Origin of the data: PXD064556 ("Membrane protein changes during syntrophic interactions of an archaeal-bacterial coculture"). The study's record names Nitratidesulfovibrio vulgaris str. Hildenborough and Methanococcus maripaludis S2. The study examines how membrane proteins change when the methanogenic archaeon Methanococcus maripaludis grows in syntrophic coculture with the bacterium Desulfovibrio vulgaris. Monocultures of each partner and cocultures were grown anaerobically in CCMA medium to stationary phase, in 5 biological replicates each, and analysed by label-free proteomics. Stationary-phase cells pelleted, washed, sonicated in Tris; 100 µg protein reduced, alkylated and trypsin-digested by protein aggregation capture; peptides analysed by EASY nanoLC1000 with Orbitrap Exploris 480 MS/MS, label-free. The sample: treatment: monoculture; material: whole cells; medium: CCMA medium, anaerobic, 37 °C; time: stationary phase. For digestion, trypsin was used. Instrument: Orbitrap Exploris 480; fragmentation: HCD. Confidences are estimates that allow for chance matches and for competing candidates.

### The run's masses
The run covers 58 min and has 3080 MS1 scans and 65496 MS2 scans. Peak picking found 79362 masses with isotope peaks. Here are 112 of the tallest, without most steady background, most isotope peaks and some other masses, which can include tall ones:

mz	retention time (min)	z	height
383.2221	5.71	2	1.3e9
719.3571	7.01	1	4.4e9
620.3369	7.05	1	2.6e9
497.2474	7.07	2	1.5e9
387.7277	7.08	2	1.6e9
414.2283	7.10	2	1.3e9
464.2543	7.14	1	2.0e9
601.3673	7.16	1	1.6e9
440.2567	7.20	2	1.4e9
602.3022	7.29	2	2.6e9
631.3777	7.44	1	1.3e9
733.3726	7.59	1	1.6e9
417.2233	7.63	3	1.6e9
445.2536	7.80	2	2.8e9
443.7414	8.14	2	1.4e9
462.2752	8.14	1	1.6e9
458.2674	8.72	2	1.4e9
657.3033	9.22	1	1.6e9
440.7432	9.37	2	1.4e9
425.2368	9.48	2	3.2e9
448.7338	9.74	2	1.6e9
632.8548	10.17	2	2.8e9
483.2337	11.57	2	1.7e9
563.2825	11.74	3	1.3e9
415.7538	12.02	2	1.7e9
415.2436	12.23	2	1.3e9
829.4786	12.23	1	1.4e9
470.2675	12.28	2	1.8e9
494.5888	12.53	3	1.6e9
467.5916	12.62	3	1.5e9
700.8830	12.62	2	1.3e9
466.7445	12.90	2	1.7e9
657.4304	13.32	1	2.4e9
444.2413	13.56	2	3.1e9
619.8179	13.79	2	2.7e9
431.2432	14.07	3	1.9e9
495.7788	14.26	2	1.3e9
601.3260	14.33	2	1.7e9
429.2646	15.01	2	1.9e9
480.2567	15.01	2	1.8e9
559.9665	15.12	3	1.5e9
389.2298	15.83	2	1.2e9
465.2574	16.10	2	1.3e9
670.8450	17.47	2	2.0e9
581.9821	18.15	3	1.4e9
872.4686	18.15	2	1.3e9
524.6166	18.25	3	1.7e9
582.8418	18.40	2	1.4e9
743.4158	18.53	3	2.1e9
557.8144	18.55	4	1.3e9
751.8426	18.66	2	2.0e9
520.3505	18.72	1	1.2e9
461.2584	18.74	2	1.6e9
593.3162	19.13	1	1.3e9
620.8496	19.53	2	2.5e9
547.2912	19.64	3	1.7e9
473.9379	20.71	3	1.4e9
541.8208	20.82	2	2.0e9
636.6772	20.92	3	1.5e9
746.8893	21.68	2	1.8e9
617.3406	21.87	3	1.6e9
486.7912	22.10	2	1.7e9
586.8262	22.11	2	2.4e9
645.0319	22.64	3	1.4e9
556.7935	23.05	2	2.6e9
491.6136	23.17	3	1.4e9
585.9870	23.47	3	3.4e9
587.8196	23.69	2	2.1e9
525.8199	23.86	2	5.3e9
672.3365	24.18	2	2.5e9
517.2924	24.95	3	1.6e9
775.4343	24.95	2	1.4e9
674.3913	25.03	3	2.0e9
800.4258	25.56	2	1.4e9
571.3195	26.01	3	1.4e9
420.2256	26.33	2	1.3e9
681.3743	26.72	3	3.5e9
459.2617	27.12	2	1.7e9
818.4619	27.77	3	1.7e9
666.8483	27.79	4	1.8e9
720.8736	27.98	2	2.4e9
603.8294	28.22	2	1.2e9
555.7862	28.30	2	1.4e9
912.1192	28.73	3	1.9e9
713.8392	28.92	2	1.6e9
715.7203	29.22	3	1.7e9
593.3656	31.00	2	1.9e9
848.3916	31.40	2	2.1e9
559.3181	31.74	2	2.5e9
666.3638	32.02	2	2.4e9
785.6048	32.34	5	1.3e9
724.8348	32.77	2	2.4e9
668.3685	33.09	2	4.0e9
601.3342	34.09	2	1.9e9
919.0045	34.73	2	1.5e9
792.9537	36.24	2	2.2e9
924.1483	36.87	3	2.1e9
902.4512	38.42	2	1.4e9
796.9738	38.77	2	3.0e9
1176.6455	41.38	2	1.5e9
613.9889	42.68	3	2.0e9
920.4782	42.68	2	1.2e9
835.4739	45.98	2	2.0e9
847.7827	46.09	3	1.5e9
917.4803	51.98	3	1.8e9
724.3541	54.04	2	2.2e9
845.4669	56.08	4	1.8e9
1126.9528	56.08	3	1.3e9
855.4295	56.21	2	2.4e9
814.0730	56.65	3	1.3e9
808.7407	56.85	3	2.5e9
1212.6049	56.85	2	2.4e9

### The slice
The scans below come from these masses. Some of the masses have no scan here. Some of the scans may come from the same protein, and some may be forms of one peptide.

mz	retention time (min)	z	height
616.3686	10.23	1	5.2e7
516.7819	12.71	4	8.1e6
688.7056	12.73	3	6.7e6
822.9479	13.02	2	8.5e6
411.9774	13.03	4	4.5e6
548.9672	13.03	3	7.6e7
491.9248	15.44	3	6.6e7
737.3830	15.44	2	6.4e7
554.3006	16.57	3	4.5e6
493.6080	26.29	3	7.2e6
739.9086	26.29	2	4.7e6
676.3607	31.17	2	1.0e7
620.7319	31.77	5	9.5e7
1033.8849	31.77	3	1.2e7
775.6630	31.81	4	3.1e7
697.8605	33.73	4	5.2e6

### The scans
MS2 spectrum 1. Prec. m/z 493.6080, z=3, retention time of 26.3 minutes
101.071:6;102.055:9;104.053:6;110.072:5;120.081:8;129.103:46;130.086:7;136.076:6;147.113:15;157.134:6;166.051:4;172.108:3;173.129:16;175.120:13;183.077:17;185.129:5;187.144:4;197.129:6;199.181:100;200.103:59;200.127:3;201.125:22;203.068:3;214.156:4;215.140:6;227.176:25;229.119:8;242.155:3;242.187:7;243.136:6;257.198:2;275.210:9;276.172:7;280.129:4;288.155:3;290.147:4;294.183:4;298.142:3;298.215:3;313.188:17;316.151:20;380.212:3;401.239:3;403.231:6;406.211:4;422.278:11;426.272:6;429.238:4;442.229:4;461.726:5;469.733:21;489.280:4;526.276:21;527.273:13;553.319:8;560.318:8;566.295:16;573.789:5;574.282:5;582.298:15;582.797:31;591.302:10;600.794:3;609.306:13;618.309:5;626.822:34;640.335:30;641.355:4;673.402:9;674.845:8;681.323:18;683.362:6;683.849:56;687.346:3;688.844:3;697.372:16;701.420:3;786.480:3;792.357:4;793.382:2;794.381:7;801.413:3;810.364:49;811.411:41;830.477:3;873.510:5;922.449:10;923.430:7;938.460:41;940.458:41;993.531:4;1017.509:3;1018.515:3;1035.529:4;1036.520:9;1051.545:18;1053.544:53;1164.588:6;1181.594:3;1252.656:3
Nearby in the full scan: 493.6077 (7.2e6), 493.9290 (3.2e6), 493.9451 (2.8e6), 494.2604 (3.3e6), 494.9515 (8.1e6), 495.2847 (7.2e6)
Sequence: LIAQLENGSMFKK
Posterior probability: 0.99
Other contenders: none
Fragment matches: 101.071 Imm-Q | 102.055 Imm-E | 104.053 Imm-M | 120.081 Imm-F | 129.103 y1-H2O | 130.086 y1-NH3 | 147.113 y1 | 157.134 int(IA-CO) | 172.108 int(AQ-CO) | 185.129 int(IA) | 199.181 a2 | 200.103 int(AQ) | 215.140 int(LE-CO) | 227.176 b2 | 243.136 int(LE) | 257.198 y2-H2O | 275.210 y2 | 276.172 int(FK) | 298.215 b3 | 313.188 int(IAQ) | 406.211 y7(2+) | 422.278 y3 | 426.272 b4 | 442.229 int(AQLE) | 461.726 y8-H2O(2+) | 527.273 y9(2+) | 553.319 y4 | 582.298 y10-H2O(2+) | 582.797 y10-NH3(2+) | 591.302 y10(2+) | 618.309 y11-NH3(2+) | 626.822 y11(2+) | 683.362 y12(2+) | 697.372 y6 | 794.381 y7-NH3 | 811.411 y7 | 922.449 y8-H2O | 923.430 y8-NH3 | 940.458 y8 | 1035.529 y9-H2O | 1036.520 y9-NH3 | 1053.544 y9 | 1181.594 y10

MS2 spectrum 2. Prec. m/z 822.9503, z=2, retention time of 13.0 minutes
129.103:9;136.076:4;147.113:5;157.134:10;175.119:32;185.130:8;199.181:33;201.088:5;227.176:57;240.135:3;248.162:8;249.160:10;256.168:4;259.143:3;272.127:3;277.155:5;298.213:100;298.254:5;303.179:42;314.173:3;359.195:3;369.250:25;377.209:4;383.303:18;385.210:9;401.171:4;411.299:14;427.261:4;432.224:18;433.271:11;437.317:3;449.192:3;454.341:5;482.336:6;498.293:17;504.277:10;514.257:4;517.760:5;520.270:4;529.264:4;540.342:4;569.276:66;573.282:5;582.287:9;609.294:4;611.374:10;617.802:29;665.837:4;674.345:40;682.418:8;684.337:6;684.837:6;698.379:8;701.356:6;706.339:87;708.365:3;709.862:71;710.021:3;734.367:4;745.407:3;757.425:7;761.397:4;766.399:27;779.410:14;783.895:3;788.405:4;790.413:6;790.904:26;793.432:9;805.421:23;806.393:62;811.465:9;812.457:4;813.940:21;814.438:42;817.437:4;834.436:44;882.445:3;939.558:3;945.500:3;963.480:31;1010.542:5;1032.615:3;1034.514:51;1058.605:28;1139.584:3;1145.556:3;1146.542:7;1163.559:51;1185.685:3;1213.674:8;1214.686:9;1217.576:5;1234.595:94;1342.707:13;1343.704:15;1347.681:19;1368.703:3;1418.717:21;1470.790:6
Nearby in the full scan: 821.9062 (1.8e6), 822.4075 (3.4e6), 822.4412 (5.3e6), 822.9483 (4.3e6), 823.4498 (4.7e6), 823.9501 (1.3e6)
Sequence: LLAIAEAEKHHEQR
Posterior probability: 0.99
Other contenders: none
Fragment matches: 157.134 int(LA-CO) | 175.119 y1 | 185.130 int(LA) | 199.181 a2 | 201.088 int(AE) | 227.176 b2 | 256.168 int(AIA) | 272.127 int(AEA) | 298.213 b3 | 303.179 y2 | 314.173 int(IAE) | 369.250 int(LAIA) | 383.303 a4 | 385.210 int(AIAE) | 401.171 int(AEAE) | 411.299 b4 | 432.224 y3 | 454.341 a5 | 482.336 b5 | 517.760 y8(2+) | 569.276 y4 | 573.282 y9-H2O(2+) | 582.287 y9(2+) | 609.294 y10-NH3(2+) | 611.374 b6 | 617.802 y10(2+) | 665.837 y11-NH3(2+) | 674.345 y11(2+) | 682.418 b7 | 701.356 y12-NH3(2+) | 706.339 y5 | 709.862 y12(2+) | 766.399 y13(2+) | 811.465 b8 | 813.940 prec-H2O(2+) | 814.438 prec-NH3(2+) | 834.436 y6 | 939.558 b9 | 963.480 y7 | 1034.514 y8 | 1058.605 b10-H2O | 1145.556 y9-H2O | 1146.542 y9-NH3 | 1163.559 y9 | 1185.685 a11 | 1213.674 b11 | 1214.686 b11 M+1 | 1217.576 y10-NH3 | 1234.595 y10 | 1342.707 b12 | 1343.704 b12 M+1 | 1347.681 y11 | 1418.717 y12 | 1470.790 b13

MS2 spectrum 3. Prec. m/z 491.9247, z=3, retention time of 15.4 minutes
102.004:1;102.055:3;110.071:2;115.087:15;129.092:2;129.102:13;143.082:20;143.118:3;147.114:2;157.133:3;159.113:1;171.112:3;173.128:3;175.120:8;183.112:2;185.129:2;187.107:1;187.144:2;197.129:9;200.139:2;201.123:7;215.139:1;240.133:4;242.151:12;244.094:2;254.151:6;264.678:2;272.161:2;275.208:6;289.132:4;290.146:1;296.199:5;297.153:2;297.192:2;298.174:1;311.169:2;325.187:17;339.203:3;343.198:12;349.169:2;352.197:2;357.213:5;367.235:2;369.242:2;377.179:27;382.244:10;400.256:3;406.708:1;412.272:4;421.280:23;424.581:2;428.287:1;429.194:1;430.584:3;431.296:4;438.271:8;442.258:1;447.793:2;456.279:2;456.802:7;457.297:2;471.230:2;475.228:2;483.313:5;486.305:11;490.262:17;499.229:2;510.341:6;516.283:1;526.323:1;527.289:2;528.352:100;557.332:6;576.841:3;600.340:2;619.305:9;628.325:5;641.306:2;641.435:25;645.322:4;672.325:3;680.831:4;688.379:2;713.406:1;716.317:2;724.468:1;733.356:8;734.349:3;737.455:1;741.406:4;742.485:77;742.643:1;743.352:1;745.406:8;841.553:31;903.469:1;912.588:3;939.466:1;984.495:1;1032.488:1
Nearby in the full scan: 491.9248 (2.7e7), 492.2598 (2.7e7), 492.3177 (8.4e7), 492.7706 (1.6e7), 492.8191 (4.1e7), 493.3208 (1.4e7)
Sequence: IAKEEGLNEISDR
Posterior probability: 0.99
Other contenders: none
Fragment matches: 102.055 Imm-E | 157.133 a2 | 175.120 y1 | 185.129 b2 | 290.146 y2 | 296.199 b3-NH3 | 377.179 y3 | 442.258 b4 | 490.262 y4 | 600.340 a6 | 619.305 y5 | 628.325 b6 | 645.322 y11(2+) | 672.325 y12-NH3(2+) | 680.831 y12(2+) | 716.317 y6-NH3 | 733.356 y6 | 741.406 b7 | 903.469 y8 | 984.495 b9 | 1032.488 y9
Likely also present: AAVTIPGVKK/2 at m/z 492.32, with 143.082 b2 | 147.114 y1 | 242.151 b3 | 275.208 y2 | 343.198 b4 | 431.296 y4 | 456.279 b5 | 528.352 y5 | 641.435 y6 | 742.485 y7 | 841.553 y8 | 912.588 y9

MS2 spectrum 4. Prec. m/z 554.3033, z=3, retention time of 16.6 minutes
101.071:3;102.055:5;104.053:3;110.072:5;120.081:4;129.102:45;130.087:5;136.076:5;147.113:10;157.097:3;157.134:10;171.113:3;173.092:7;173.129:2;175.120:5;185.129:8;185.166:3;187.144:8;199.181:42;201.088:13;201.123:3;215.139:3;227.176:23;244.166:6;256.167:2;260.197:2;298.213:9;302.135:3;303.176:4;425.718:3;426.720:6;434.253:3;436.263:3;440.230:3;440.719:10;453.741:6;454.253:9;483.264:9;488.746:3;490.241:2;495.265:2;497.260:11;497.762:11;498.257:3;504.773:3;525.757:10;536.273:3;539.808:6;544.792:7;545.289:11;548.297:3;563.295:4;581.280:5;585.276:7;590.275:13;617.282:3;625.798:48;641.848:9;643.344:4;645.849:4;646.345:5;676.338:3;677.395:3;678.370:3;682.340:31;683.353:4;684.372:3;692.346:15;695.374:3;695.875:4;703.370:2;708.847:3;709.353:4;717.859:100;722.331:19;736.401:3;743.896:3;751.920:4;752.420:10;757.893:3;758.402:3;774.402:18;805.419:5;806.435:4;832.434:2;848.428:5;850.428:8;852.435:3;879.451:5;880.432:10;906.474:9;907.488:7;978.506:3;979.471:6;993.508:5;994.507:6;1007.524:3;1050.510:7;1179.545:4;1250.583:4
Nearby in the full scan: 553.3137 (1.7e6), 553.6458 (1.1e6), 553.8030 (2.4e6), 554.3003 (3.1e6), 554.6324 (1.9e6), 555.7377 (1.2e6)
Sequence: LLAIAEAEKHH[Oxidation]EQR
Posterior probability: 0.40
Other contenders: none
Fragment matches: 101.071 Imm-Q | 102.055 Imm-E | 110.072 Imm-H | 157.134 int(LA-CO) | 173.092 int(AE-CO) | 175.120 y1 | 185.129 int(LA) | 199.181 a2 | 201.088 int(AE) | 227.176 b2 | 256.167 int(AIA) | 298.213 b3 | 303.176 y2 | 425.718 y6(2+) | 490.241 y7(2+) | 525.757 y8(2+) | 548.297 prec-H2O(3+) | 581.280 y9-H2O(2+) | 585.276 y4 | 590.275 y9(2+) | 617.282 y10-NH3(2+) | 625.798 y10(2+) | 682.340 y11(2+) | 708.847 y12-H2O(2+) | 709.353 y12-NH3(2+) | 717.859 y12(2+) | 722.331 y5 | 743.896 b13(2+) | 774.402 y13(2+) | 850.428 y6 | 979.471 y7 | 1050.510 y8 | 1179.545 y9 | 1250.583 y10

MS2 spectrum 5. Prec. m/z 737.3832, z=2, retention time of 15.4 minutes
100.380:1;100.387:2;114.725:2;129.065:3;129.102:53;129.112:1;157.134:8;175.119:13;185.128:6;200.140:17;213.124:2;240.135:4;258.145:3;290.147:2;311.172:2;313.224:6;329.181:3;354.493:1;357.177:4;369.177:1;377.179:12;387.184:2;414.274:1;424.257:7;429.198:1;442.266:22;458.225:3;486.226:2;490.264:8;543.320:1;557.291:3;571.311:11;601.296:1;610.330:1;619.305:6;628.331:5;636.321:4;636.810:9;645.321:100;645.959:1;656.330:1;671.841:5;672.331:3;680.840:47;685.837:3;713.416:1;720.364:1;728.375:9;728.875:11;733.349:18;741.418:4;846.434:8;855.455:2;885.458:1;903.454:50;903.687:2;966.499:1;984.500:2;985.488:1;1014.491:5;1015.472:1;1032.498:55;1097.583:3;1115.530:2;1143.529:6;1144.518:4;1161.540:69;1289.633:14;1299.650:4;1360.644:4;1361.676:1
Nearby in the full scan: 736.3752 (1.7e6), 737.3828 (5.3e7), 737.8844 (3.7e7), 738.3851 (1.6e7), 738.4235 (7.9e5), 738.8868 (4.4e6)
Same neutral mass as scan 3, in a different charge state and at about the same time. The peaks in common include scan 3's y3, y4, y5, y6, y8, y9, y11(2+) and y12(2+).
Sequence: IAKEEGLNEISDR
Posterior probability: 0.99
Other contenders: none
Fragment matches: 129.112 Imm-R | 157.134 a2 | 175.119 y1 | 185.128 b2 | 200.140 int(AK) | 240.135 int(KE-H2O) | 258.145 int(KE) | 290.147 y2 | 311.172 int(AKE-H2O) | 313.224 b3 | 329.181 int(AKE) | 357.177 int(LNE) | 377.179 y3 | 414.274 a4 | 424.257 b4-H2O | 429.198 int(EEGL) | 442.266 b4 | 458.225 int(AKEE) | 490.264 y4 | 571.311 b5 | 601.296 y5-H2O | 619.305 y5 | 628.331 b6 | 636.321 y11-H2O(2+) | 636.810 y11-NH3(2+) | 645.321 y11(2+) | 671.841 y12-H2O(2+) | 672.331 y12-NH3(2+) | 680.840 y12(2+) | 713.416 a7 | 728.375 prec-H2O(2+) | 728.875 prec-NH3(2+) | 733.349 y6 | 741.418 b7 | 846.434 y7 | 855.455 b8 | 903.454 y8 | 966.499 b9-H2O | 984.500 b9 | 1014.491 y9-H2O | 1015.472 y9-NH3 | 1032.498 y9 | 1097.583 b10 | 1143.529 y10-H2O | 1144.518 y10-NH3 | 1161.540 y10 | 1289.633 y11 | 1299.650 b12

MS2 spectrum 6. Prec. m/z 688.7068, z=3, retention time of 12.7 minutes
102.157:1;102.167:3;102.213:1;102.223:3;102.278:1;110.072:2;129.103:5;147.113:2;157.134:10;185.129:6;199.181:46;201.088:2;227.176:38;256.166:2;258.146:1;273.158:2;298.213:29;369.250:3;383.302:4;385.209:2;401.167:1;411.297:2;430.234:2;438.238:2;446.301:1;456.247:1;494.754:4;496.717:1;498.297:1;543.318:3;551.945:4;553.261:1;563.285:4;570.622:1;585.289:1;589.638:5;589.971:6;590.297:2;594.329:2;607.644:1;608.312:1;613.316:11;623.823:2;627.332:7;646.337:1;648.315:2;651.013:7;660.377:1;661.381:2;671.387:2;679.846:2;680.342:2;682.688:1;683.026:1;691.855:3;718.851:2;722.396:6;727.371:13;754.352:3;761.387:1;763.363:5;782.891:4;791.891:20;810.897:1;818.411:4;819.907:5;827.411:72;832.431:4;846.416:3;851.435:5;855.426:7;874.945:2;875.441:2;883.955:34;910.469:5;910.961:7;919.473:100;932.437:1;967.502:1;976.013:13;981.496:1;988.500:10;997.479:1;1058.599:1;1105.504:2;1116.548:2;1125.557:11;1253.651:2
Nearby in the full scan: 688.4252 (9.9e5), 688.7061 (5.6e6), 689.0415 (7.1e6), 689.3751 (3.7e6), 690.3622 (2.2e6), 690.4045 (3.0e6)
Relative to scan 2, this peptide measures about 419.21 Da heavier. The peaks in common include that scan's b2, b3 and b4. Moved by the same mass: scan 2's y2 to 722.396 (y5 here), y3 to 851.435 (y6 here), y4 to 988.500 (y7 here), y5 to 1125.557 (y8 here), y6 to 1253.651 (y9 here).
Sequence: LLAIAEAEKHHEQRYQK
Posterior probability: 0.99
Other contenders: none
Fragment matches: 110.072 Imm-H | 129.103 y1-H2O | 147.113 y1 | 157.134 int(LA-CO) | 185.129 int(LA) | 199.181 a2 | 201.088 int(AE) | 227.176 b2 | 256.166 int(AIA) | 258.146 y2-NH3 | 298.213 b3 | 369.250 int(LAIA) | 383.302 a4 | 385.209 int(AIAE) | 401.167 int(AEAE) | 411.297 b4 | 438.238 y3 | 494.754 y7(2+) | 563.285 y8(2+) | 589.638 y14(3+) | 589.971 y14(3+) M+1 | 613.316 y15(3+) | 627.332 y9(2+) | 651.013 y16(3+) | 683.026 prec-NH3(3+) | 691.855 y10(2+) | 718.851 y11-NH3(2+) | 722.396 y5 | 727.371 y11(2+) | 782.891 y12-H2O(2+) | 791.891 y12(2+) | 818.411 y13-H2O(2+) | 827.411 y13(2+) | 851.435 y6 | 874.945 y14-H2O(2+) | 875.441 y14-NH3(2+) | 883.955 y14(2+) | 910.469 y15-H2O(2+) | 910.961 y15-NH3(2+) | 919.473 y15(2+) | 967.502 y16-NH3(2+) | 976.013 y16(2+) | 988.500 y7 | 1058.599 b10-H2O | 1125.557 y8 | 1253.651 y9

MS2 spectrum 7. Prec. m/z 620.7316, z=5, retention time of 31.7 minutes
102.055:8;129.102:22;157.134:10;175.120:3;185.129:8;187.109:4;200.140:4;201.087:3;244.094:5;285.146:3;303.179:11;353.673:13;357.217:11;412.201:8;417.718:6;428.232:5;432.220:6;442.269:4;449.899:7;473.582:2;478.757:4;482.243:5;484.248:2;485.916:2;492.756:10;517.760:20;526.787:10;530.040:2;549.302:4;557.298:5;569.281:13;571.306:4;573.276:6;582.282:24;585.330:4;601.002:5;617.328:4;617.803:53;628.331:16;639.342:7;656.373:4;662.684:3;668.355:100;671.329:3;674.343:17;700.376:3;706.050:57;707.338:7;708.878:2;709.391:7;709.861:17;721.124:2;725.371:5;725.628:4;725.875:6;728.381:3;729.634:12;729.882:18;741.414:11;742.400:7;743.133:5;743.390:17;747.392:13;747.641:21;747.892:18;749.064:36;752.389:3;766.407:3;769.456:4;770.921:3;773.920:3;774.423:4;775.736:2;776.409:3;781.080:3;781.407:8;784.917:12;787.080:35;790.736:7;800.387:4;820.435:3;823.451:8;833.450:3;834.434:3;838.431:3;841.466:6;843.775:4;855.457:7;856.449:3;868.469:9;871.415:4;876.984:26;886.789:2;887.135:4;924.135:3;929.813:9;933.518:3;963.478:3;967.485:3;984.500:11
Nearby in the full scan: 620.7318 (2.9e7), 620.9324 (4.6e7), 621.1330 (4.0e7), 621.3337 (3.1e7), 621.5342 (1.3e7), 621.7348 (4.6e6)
Against scan 2, this peptide measures about 1454.74 Da heavier. Shared peaks include that scan's y6, y7, y8(2+), y9(2+), y10(2+), y11(2+), y12(2+) and y13(2+).
Sequence: IAKEEGLNEISDRLLAIAEAEKHHEQR
Posterior probability: 0.99
Other contenders: none
Fragment matches: 102.055 Imm-E | 157.134 a2 | 175.120 y1 | 185.129 b2 | 200.140 int(AK) | 201.087 int(AE) | 244.094 int(NE) | 285.146 y4(2+) | 303.179 y2 | 353.673 y5(2+) | 412.201 y10(3+) | 417.718 y6(2+) | 428.232 b8(2+) | 432.220 y3 | 442.269 b4 | 449.899 y11(3+) | 473.582 y12(3+) | 482.243 y7(2+) | 484.248 b9-NH3(2+) | 485.916 b13(3+) | 492.756 b9(2+) | 517.760 y8(2+) | 549.302 b10(2+) | 569.281 y4 | 571.306 b5 | 573.276 y9-H2O(2+) | 582.282 y9(2+) | 601.002 y15(3+) | 617.328 prec-NH3(5+) | 617.803 y10(2+) | 628.331 b6 | 639.342 y16(3+) | 668.355 y17(3+) | 674.343 y11(2+) | 706.050 y18(3+) | 709.861 y12(2+) | 728.381 b13(2+) | 741.414 b7 | 749.064 y19(3+) | 766.407 y13(2+) | 776.409 b14-NH3(2+) | 784.917 b14(2+) | 787.080 y20(3+) | 834.434 y6 | 838.431 b8-NH3 | 841.466 b15(2+) | 843.775 y22(3+) | 855.457 b8 | 868.469 b16-NH3(2+) | 876.984 b16(2+) | 886.789 y23(3+) | 929.813 y24(3+) | 933.518 b17(2+) | 963.478 y7 | 967.485 b9-NH3 | 984.500 b9

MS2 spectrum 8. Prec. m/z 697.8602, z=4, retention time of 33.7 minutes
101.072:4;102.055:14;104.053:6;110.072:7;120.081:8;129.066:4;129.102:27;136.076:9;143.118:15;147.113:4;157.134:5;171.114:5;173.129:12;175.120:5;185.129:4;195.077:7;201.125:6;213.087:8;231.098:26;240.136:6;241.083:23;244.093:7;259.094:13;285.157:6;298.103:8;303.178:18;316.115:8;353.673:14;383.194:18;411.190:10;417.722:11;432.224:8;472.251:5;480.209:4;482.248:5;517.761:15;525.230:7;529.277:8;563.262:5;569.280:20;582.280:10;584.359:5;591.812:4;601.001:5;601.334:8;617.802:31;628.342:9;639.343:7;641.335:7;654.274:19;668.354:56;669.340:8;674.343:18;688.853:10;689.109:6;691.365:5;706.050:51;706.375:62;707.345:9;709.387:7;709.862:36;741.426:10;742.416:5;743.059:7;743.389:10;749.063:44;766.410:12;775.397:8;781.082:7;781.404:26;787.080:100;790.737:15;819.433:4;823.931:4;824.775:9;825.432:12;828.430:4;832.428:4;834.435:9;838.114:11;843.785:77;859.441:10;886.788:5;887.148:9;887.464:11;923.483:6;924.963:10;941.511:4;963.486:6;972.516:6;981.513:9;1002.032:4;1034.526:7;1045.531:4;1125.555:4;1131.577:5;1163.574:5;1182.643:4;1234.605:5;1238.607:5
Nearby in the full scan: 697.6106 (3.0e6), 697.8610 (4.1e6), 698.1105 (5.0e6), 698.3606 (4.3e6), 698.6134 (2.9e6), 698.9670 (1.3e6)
Sequence: EEGLNEISDRLLAIAEAEKHHEQR as its M+1 isotope
Posterior probability: 0.99
Other contenders: none
Fragment matches: 101.072 Imm-Q | 102.055 a1 | 110.072 Imm-H | 143.118 int(GL-CO) | 157.134 int(LA-CO) | 171.114 int(GL) | 173.129 int(IS-CO) | 175.120 y1 | 185.129 int(LA) | 201.125 int(IS) | 231.098 a2 | 241.083 b2-H2O | 244.093 int(NE) | 259.094 b2 | 285.157 int(GLN) | 298.103 b3-H2O | 303.178 y2 | 316.115 b3 | 353.673 y5(2+) | 411.190 b4-H2O | 417.722 y6(2+) | 432.224 y3 | 472.251 int(ISDR) | 482.248 y7(2+) | 517.761 y8(2+) | 525.230 b5-H2O | 563.262 b10-H2O(2+) | 569.280 y4 | 582.280 y9(2+) | 601.001 y15(3+) | 601.334 y15(3+) M+1 | 617.802 y10(2+) | 639.343 y16(3+) | 654.274 b6-H2O | 668.354 y17(3+) | 674.343 y11(2+) | 706.050 y18(3+) | 709.862 y12(2+) | 749.063 y19(3+) | 766.410 y13(2+) | 787.080 y20(3+) | 824.775 y21(3+) | 834.435 y6 | 843.785 y22(3+) | 886.788 y23(3+) | 963.486 y7 | 1002.032 y17(2+) | 1034.526 y8 | 1163.574 y9 | 1234.605 y10 | 1238.607 b11-H2O

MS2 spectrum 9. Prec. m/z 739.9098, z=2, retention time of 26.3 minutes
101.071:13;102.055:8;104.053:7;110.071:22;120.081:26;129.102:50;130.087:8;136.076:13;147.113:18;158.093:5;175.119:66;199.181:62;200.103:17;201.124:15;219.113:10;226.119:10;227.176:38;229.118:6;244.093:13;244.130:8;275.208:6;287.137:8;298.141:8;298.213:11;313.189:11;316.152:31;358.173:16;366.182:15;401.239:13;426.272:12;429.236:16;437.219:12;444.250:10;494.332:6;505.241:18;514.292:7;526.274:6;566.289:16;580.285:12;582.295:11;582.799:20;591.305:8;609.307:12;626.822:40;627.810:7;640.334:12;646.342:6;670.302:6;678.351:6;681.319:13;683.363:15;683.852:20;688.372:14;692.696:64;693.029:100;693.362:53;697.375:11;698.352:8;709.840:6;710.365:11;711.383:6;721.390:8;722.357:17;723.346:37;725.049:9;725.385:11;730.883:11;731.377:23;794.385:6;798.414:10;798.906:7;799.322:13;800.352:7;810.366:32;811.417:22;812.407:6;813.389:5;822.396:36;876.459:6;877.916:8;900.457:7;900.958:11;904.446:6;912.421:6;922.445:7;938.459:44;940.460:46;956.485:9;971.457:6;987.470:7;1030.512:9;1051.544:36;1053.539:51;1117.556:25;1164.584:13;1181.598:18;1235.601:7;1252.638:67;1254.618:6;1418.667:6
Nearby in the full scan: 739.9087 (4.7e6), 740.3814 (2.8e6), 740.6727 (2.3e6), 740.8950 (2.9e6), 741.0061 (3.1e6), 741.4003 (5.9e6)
Same neutral mass as scan 1, in a different charge state and at about the same time. Recurring here: scan 1's y6, y7, y8, y9, y10, y10(2+), y11(2+) and y12(2+).
Sequence: LIAQLENGSMFKK
Posterior probability: 0.99
Other contenders: none
Fragment matches: 101.071 Imm-Q | 102.055 Imm-E | 104.053 Imm-M | 120.081 Imm-F | 129.102 y1-H2O | 130.087 y1-NH3 | 147.113 y1 | 199.181 a2 | 227.176 b2 | 275.208 y2 | 298.213 b3 | 313.189 int(IAQ) | 426.272 b4 | 582.295 y10-H2O(2+) | 591.305 y10(2+) | 626.822 y11(2+) | 683.363 y12(2+) | 697.375 y6 | 794.385 y7-NH3 | 811.417 y7 | 922.445 y8-H2O | 940.460 y8 | 1053.539 y9 | 1164.584 y10-NH3 | 1181.598 y10 | 1235.601 y11-NH3 | 1252.638 y11
Likely also present: SKHMADEINEGFVEIHPEDAEKMGIK/4 at m/z 739.36, with 670.302 b6 | 912.421 b8 | 1117.556 y10 | 1254.618 y11

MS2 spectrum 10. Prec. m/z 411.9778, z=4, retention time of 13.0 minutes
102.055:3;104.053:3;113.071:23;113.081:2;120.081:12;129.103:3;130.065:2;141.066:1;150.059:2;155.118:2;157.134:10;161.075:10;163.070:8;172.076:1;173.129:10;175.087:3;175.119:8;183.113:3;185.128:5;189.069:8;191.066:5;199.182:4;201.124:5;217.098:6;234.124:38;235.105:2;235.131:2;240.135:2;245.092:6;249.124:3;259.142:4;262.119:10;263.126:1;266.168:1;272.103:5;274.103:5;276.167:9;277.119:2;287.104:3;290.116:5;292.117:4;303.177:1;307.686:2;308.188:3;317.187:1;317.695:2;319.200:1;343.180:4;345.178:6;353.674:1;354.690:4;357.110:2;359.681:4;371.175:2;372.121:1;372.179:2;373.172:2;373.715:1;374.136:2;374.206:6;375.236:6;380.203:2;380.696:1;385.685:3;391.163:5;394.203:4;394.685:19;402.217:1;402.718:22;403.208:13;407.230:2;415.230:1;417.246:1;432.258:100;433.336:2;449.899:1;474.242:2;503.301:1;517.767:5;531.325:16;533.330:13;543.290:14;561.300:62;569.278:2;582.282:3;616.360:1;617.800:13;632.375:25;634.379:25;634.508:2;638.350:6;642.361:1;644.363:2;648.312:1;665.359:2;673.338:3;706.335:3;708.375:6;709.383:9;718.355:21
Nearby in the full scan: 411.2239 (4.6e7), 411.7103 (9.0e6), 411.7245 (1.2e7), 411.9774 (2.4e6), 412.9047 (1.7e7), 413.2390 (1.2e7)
The same neutral mass as scan 2, at another charge and at about the same time. Shared peaks include scan 2's y1, y2, y4, y5, y8(2+), y9(2+) and y10(2+).
Sequence: LLAIAEAEKHHEQR
Posterior probability: 0.90
Other contenders: none
Fragment matches: 102.055 Imm-E | 175.119 y1 | 199.182 a2 | 303.177 y2 | 353.674 y5(2+) | 449.899 y11(3+) | 517.767 y8(2+) | 569.278 y4 | 582.282 y9(2+) | 617.800 y10(2+) | 706.335 y5
Likely also present: GMTVGVTR/2 at m/z 410.72, with 189.069 b2 | 276.167 y2 | 290.116 b3 | 375.236 y3 | 432.258 y4 | 531.325 y5 | 632.375 y6

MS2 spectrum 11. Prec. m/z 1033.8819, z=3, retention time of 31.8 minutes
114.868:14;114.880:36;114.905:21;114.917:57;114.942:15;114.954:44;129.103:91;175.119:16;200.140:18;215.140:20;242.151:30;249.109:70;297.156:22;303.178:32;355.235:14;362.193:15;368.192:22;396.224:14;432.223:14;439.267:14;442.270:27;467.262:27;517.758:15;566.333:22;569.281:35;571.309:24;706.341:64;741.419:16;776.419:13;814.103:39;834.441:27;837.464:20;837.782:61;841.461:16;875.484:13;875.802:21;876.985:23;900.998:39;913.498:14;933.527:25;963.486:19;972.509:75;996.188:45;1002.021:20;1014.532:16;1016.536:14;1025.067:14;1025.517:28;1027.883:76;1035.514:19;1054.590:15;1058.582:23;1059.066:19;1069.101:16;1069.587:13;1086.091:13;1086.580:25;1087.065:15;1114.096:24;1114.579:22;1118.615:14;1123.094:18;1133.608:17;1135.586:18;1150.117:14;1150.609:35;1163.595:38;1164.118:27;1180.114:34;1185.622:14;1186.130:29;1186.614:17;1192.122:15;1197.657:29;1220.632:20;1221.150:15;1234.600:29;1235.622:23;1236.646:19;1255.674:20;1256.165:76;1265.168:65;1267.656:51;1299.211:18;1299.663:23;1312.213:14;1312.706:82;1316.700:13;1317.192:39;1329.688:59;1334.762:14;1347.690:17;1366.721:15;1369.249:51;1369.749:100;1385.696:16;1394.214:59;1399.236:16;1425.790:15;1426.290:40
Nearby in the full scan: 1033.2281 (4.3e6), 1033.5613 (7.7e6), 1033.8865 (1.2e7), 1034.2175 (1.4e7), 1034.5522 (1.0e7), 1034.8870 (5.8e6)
The same neutral mass as scan 7, at another charge and at about the same time. The peaks in common include scan 7's b17(2+), y1, y2, y3, y4, y6, y7 and y8(2+).
Sequence: IAKEEGLNEISDRLLAIAEAEKHHEQR
Posterior probability: 0.99
Other contenders: none
Fragment matches: 175.119 y1 | 303.178 y2 | 432.223 y3 | 442.270 b4 | 517.758 y8(2+) | 569.281 y4 | 571.309 b5 | 706.341 y5 | 741.419 b7 | 776.419 b14-NH3(2+) | 834.441 y6 | 837.464 b8-H2O | 841.461 b15(2+) | 876.985 b16(2+) | 900.998 y15(2+) | 933.527 b17(2+) | 963.486 y7 | 972.509 y25(3+) | 996.188 y26(3+) | 1002.021 y17(2+) | 1025.067 b19-NH3(2+) | 1027.883 prec-H2O(3+) | 1058.582 y18(2+) | 1069.101 b20(2+) | 1114.096 y19-H2O(2+) | 1114.579 y19-NH3(2+) | 1123.094 y19(2+) | 1133.608 b21(2+) | 1180.114 y20(2+) | 1197.657 b22(2+) | 1234.600 y10 | 1236.646 y21(2+) | 1256.165 y22-H2O(2+) | 1265.168 y22(2+) | 1299.663 b12 | 1329.688 y23(2+) | 1347.690 y11 | 1385.696 y24-NH3(2+) | 1394.214 y24(2+) | 1399.236 b25(2+)

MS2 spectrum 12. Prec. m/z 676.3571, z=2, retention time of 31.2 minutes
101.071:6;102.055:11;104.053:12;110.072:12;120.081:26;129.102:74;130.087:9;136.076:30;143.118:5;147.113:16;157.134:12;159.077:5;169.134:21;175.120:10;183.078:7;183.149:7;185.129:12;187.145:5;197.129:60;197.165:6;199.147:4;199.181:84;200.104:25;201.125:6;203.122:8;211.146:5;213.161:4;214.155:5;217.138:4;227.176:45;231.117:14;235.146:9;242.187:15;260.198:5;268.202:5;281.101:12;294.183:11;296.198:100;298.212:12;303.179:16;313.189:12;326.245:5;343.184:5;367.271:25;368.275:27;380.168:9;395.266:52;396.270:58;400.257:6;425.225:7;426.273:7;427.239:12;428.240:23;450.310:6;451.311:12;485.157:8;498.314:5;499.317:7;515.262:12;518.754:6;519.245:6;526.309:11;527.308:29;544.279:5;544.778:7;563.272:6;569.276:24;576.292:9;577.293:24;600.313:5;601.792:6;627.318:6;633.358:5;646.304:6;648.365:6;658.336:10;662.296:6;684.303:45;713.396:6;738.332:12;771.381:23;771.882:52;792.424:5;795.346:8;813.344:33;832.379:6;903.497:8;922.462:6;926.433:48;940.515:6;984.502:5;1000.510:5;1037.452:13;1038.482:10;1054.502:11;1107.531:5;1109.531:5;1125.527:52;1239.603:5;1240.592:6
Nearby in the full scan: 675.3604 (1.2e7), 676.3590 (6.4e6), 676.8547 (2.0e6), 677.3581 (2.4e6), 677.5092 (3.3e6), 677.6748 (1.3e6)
Compared with scan 1, this peptide measures about 127.10 Da lighter. Recurring here: that scan's b2, b3, b4 and y1. Moved by the same mass, divided by the ion's charge: scan 1's y7 to 684.303 (y6 here), y8 to 813.344 (y7 here), y9 to 926.433 (y8 here), y10 to 1054.502 (y9 here), y11(2+) to 563.272 (y10(2+) here).
Sequence: LIAQLEN[Deamidated]GSMFK
Posterior probability: 0.99
Other contenders: none
Fragment matches: 101.071 Imm-Q | 102.055 Imm-E | 104.053 Imm-M | 120.081 Imm-F | 129.102 y1-H2O | 130.087 y1-NH3 | 147.113 y1 | 199.181 a2 | 227.176 b2 | 294.183 y2 | 298.212 b3 | 313.189 int(IAQ) | 425.225 y3 | 426.273 b4 | 563.272 y10(2+) | 569.276 y5 | 684.303 y6 | 795.346 y7-H2O | 813.344 y7 | 926.433 y8 | 1037.452 y9-NH3 | 1054.502 y9 | 1107.531 y10-H2O | 1125.527 y10

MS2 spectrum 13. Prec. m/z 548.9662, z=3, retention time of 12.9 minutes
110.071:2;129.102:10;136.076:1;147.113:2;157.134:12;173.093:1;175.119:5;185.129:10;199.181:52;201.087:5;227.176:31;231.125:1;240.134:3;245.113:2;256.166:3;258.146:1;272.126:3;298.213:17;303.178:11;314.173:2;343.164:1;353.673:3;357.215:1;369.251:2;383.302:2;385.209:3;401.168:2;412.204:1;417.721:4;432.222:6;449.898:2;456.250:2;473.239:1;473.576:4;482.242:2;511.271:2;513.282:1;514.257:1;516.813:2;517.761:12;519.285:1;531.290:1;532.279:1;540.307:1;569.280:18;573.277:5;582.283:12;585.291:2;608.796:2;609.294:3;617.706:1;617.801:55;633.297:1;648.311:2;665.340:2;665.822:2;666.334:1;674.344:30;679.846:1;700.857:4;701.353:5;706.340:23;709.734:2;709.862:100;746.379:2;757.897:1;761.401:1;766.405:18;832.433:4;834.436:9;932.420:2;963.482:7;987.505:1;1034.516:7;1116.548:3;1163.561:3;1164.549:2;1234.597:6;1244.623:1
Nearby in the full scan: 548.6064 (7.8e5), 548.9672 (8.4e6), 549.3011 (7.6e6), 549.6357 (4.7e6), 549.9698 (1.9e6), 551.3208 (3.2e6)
Same neutral mass as scan 10, at another charge and at about the same time. Recurring here: that scan's y2, y4, y5, y5(2+), y8(2+), y9(2+), y10(2+) and y11(3+).
Sequence: LLAIAEAEKHHEQR
Posterior probability: 0.99
Other contenders: none
Fragment matches: 110.071 Imm-H | 157.134 int(LA-CO) | 173.093 int(AE-CO) | 175.119 y1 | 185.129 int(LA) | 199.181 a2 | 201.087 int(AE) | 227.176 b2 | 240.134 int(EK-H2O) | 256.166 int(AIA) | 258.146 int(EK) | 272.126 int(AEA) | 298.213 b3 | 303.178 y2 | 314.173 int(IAE) | 353.673 y5(2+) | 369.251 int(LAIA) | 385.209 int(AIAE) | 401.168 int(AEAE) | 417.721 y6(2+) | 432.222 y3 | 449.898 y11(3+) | 473.239 y7-H2O(2+) | 473.576 y12(3+) | 482.242 y7(2+) | 511.271 y13(3+) | 517.761 y8(2+) | 569.280 y4 | 573.277 y9-H2O(2+) | 582.283 y9(2+) | 608.796 y10-H2O(2+) | 609.294 y10-NH3(2+) | 617.801 y10(2+) | 665.340 y11-H2O(2+) | 674.344 y11(2+) | 700.857 y12-H2O(2+) | 701.353 y12-NH3(2+) | 706.340 y5 | 709.862 y12(2+) | 757.897 y13-NH3(2+) | 766.405 y13(2+) | 834.436 y6 | 963.482 y7 | 1034.516 y8 | 1163.561 y9 | 1234.597 y10

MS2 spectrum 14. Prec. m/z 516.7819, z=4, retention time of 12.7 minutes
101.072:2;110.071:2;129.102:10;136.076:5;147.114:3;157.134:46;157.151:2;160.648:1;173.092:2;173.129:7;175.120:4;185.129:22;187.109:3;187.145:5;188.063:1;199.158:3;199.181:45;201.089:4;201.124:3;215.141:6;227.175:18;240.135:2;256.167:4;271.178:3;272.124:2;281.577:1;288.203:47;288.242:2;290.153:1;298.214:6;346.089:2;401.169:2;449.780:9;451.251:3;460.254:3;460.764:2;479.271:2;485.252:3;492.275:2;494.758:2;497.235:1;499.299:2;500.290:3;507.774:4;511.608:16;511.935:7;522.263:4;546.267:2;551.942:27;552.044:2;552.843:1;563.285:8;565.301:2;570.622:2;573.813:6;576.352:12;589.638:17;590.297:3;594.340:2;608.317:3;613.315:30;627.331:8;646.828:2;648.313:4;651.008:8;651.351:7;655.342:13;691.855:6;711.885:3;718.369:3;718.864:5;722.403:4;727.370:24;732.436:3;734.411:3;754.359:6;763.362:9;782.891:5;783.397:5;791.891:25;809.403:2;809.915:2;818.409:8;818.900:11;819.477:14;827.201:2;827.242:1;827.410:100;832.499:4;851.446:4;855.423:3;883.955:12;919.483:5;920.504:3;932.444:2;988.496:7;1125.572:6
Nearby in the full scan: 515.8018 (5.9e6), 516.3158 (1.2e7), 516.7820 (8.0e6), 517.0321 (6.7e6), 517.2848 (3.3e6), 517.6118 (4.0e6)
Same neutral mass as scan 6, at another charge and at about the same time. Recurring here: scan 6's y11(2+), y12(2+), y13(2+), y14(2+), y14(3+), y15(2+), y15(3+) and y16(3+).
Sequence: LLAIAEAEKHHEQRYQK
Posterior probability: 0.99
Other contenders: none
Fragment matches: 101.072 Imm-Q | 110.071 Imm-H | 129.102 y1-H2O | 136.076 Imm-Y | 147.114 y1 | 157.134 int(LA-CO) | 173.092 int(AE-CO) | 185.129 int(LA) | 199.181 a2 | 201.089 int(AE) | 227.175 b2 | 256.167 int(AIA) | 272.124 int(AEA) | 298.214 b3 | 401.169 int(AEAE) | 485.252 y11(3+) | 494.758 y7(2+) | 551.942 y13(3+) | 563.285 y8(2+) | 589.638 y14(3+) | 594.340 y4 | 613.315 y15(3+) | 627.331 y9(2+) | 651.008 y16(3+) | 691.855 y10(2+) | 718.369 y11-H2O(2+) | 718.864 y11-NH3(2+) | 722.403 y5 | 727.370 y11(2+) | 782.891 y12-H2O(2+) | 783.397 y12-H2O(2+) M+1 | 791.891 y12(2+) | 818.409 y13-H2O(2+) | 818.900 y13-NH3(2+) | 827.410 y13(2+) | 851.446 y6 | 883.955 y14(2+) | 919.483 y15(2+) | 988.496 y7 | 1125.572 y8

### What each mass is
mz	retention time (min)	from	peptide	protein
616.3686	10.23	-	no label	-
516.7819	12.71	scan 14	LLAIAEAEKHHEQRYQK	Rubrerythrin (Q6LZJ4)
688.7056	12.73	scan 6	LLAIAEAEKHHEQRYQK	Rubrerythrin (Q6LZJ4)
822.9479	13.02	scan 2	LLAIAEAEKHHEQR	Rubrerythrin (Q6LZJ4)
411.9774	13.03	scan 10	LLAIAEAEKHHEQR	Rubrerythrin (Q6LZJ4)
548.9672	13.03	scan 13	LLAIAEAEKHHEQR	Rubrerythrin (Q6LZJ4)
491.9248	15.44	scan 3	IAKEEGLNEISDR	Rubrerythrin (Q6LZJ4)
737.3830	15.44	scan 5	IAKEEGLNEISDR	Rubrerythrin (Q6LZJ4)
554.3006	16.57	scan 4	LLAIAEAEKHH[Oxidation]EQR (only a guess)	Rubrerythrin (Q6LZJ4), if the peptide is right
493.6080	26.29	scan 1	LIAQLENGSMFKK	Rubrerythrin (Q6LZJ4)
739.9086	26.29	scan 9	LIAQLENGSMFKK	Rubrerythrin (Q6LZJ4)
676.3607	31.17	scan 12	LIAQLEN[Deamidated]GSMFK	Rubrerythrin (Q6LZJ4)
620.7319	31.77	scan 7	IAKEEGLNEISDRLLAIAEAEKHHEQR	Rubrerythrin (Q6LZJ4)
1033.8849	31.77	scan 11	IAKEEGLNEISDRLLAIAEAEKHHEQR	Rubrerythrin (Q6LZJ4)
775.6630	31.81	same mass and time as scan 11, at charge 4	IAKEEGLNEISDRLLAIAEAEKHHEQR	Rubrerythrin (Q6LZJ4)
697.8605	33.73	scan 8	EEGLNEISDRLLAIAEAEKHHEQR as its M+1 isotope	Rubrerythrin (Q6LZJ4)

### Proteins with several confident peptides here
- Scans 1, 2, 3, 5, 6, 7, 8, 9, 10, 11, 12, 13 and 14: 7 peptides of Rubrerythrin (MMP0633, Q6LZJ4). These scans cover residues 110-152 of its 193 residues. Scan 4 may belong here too.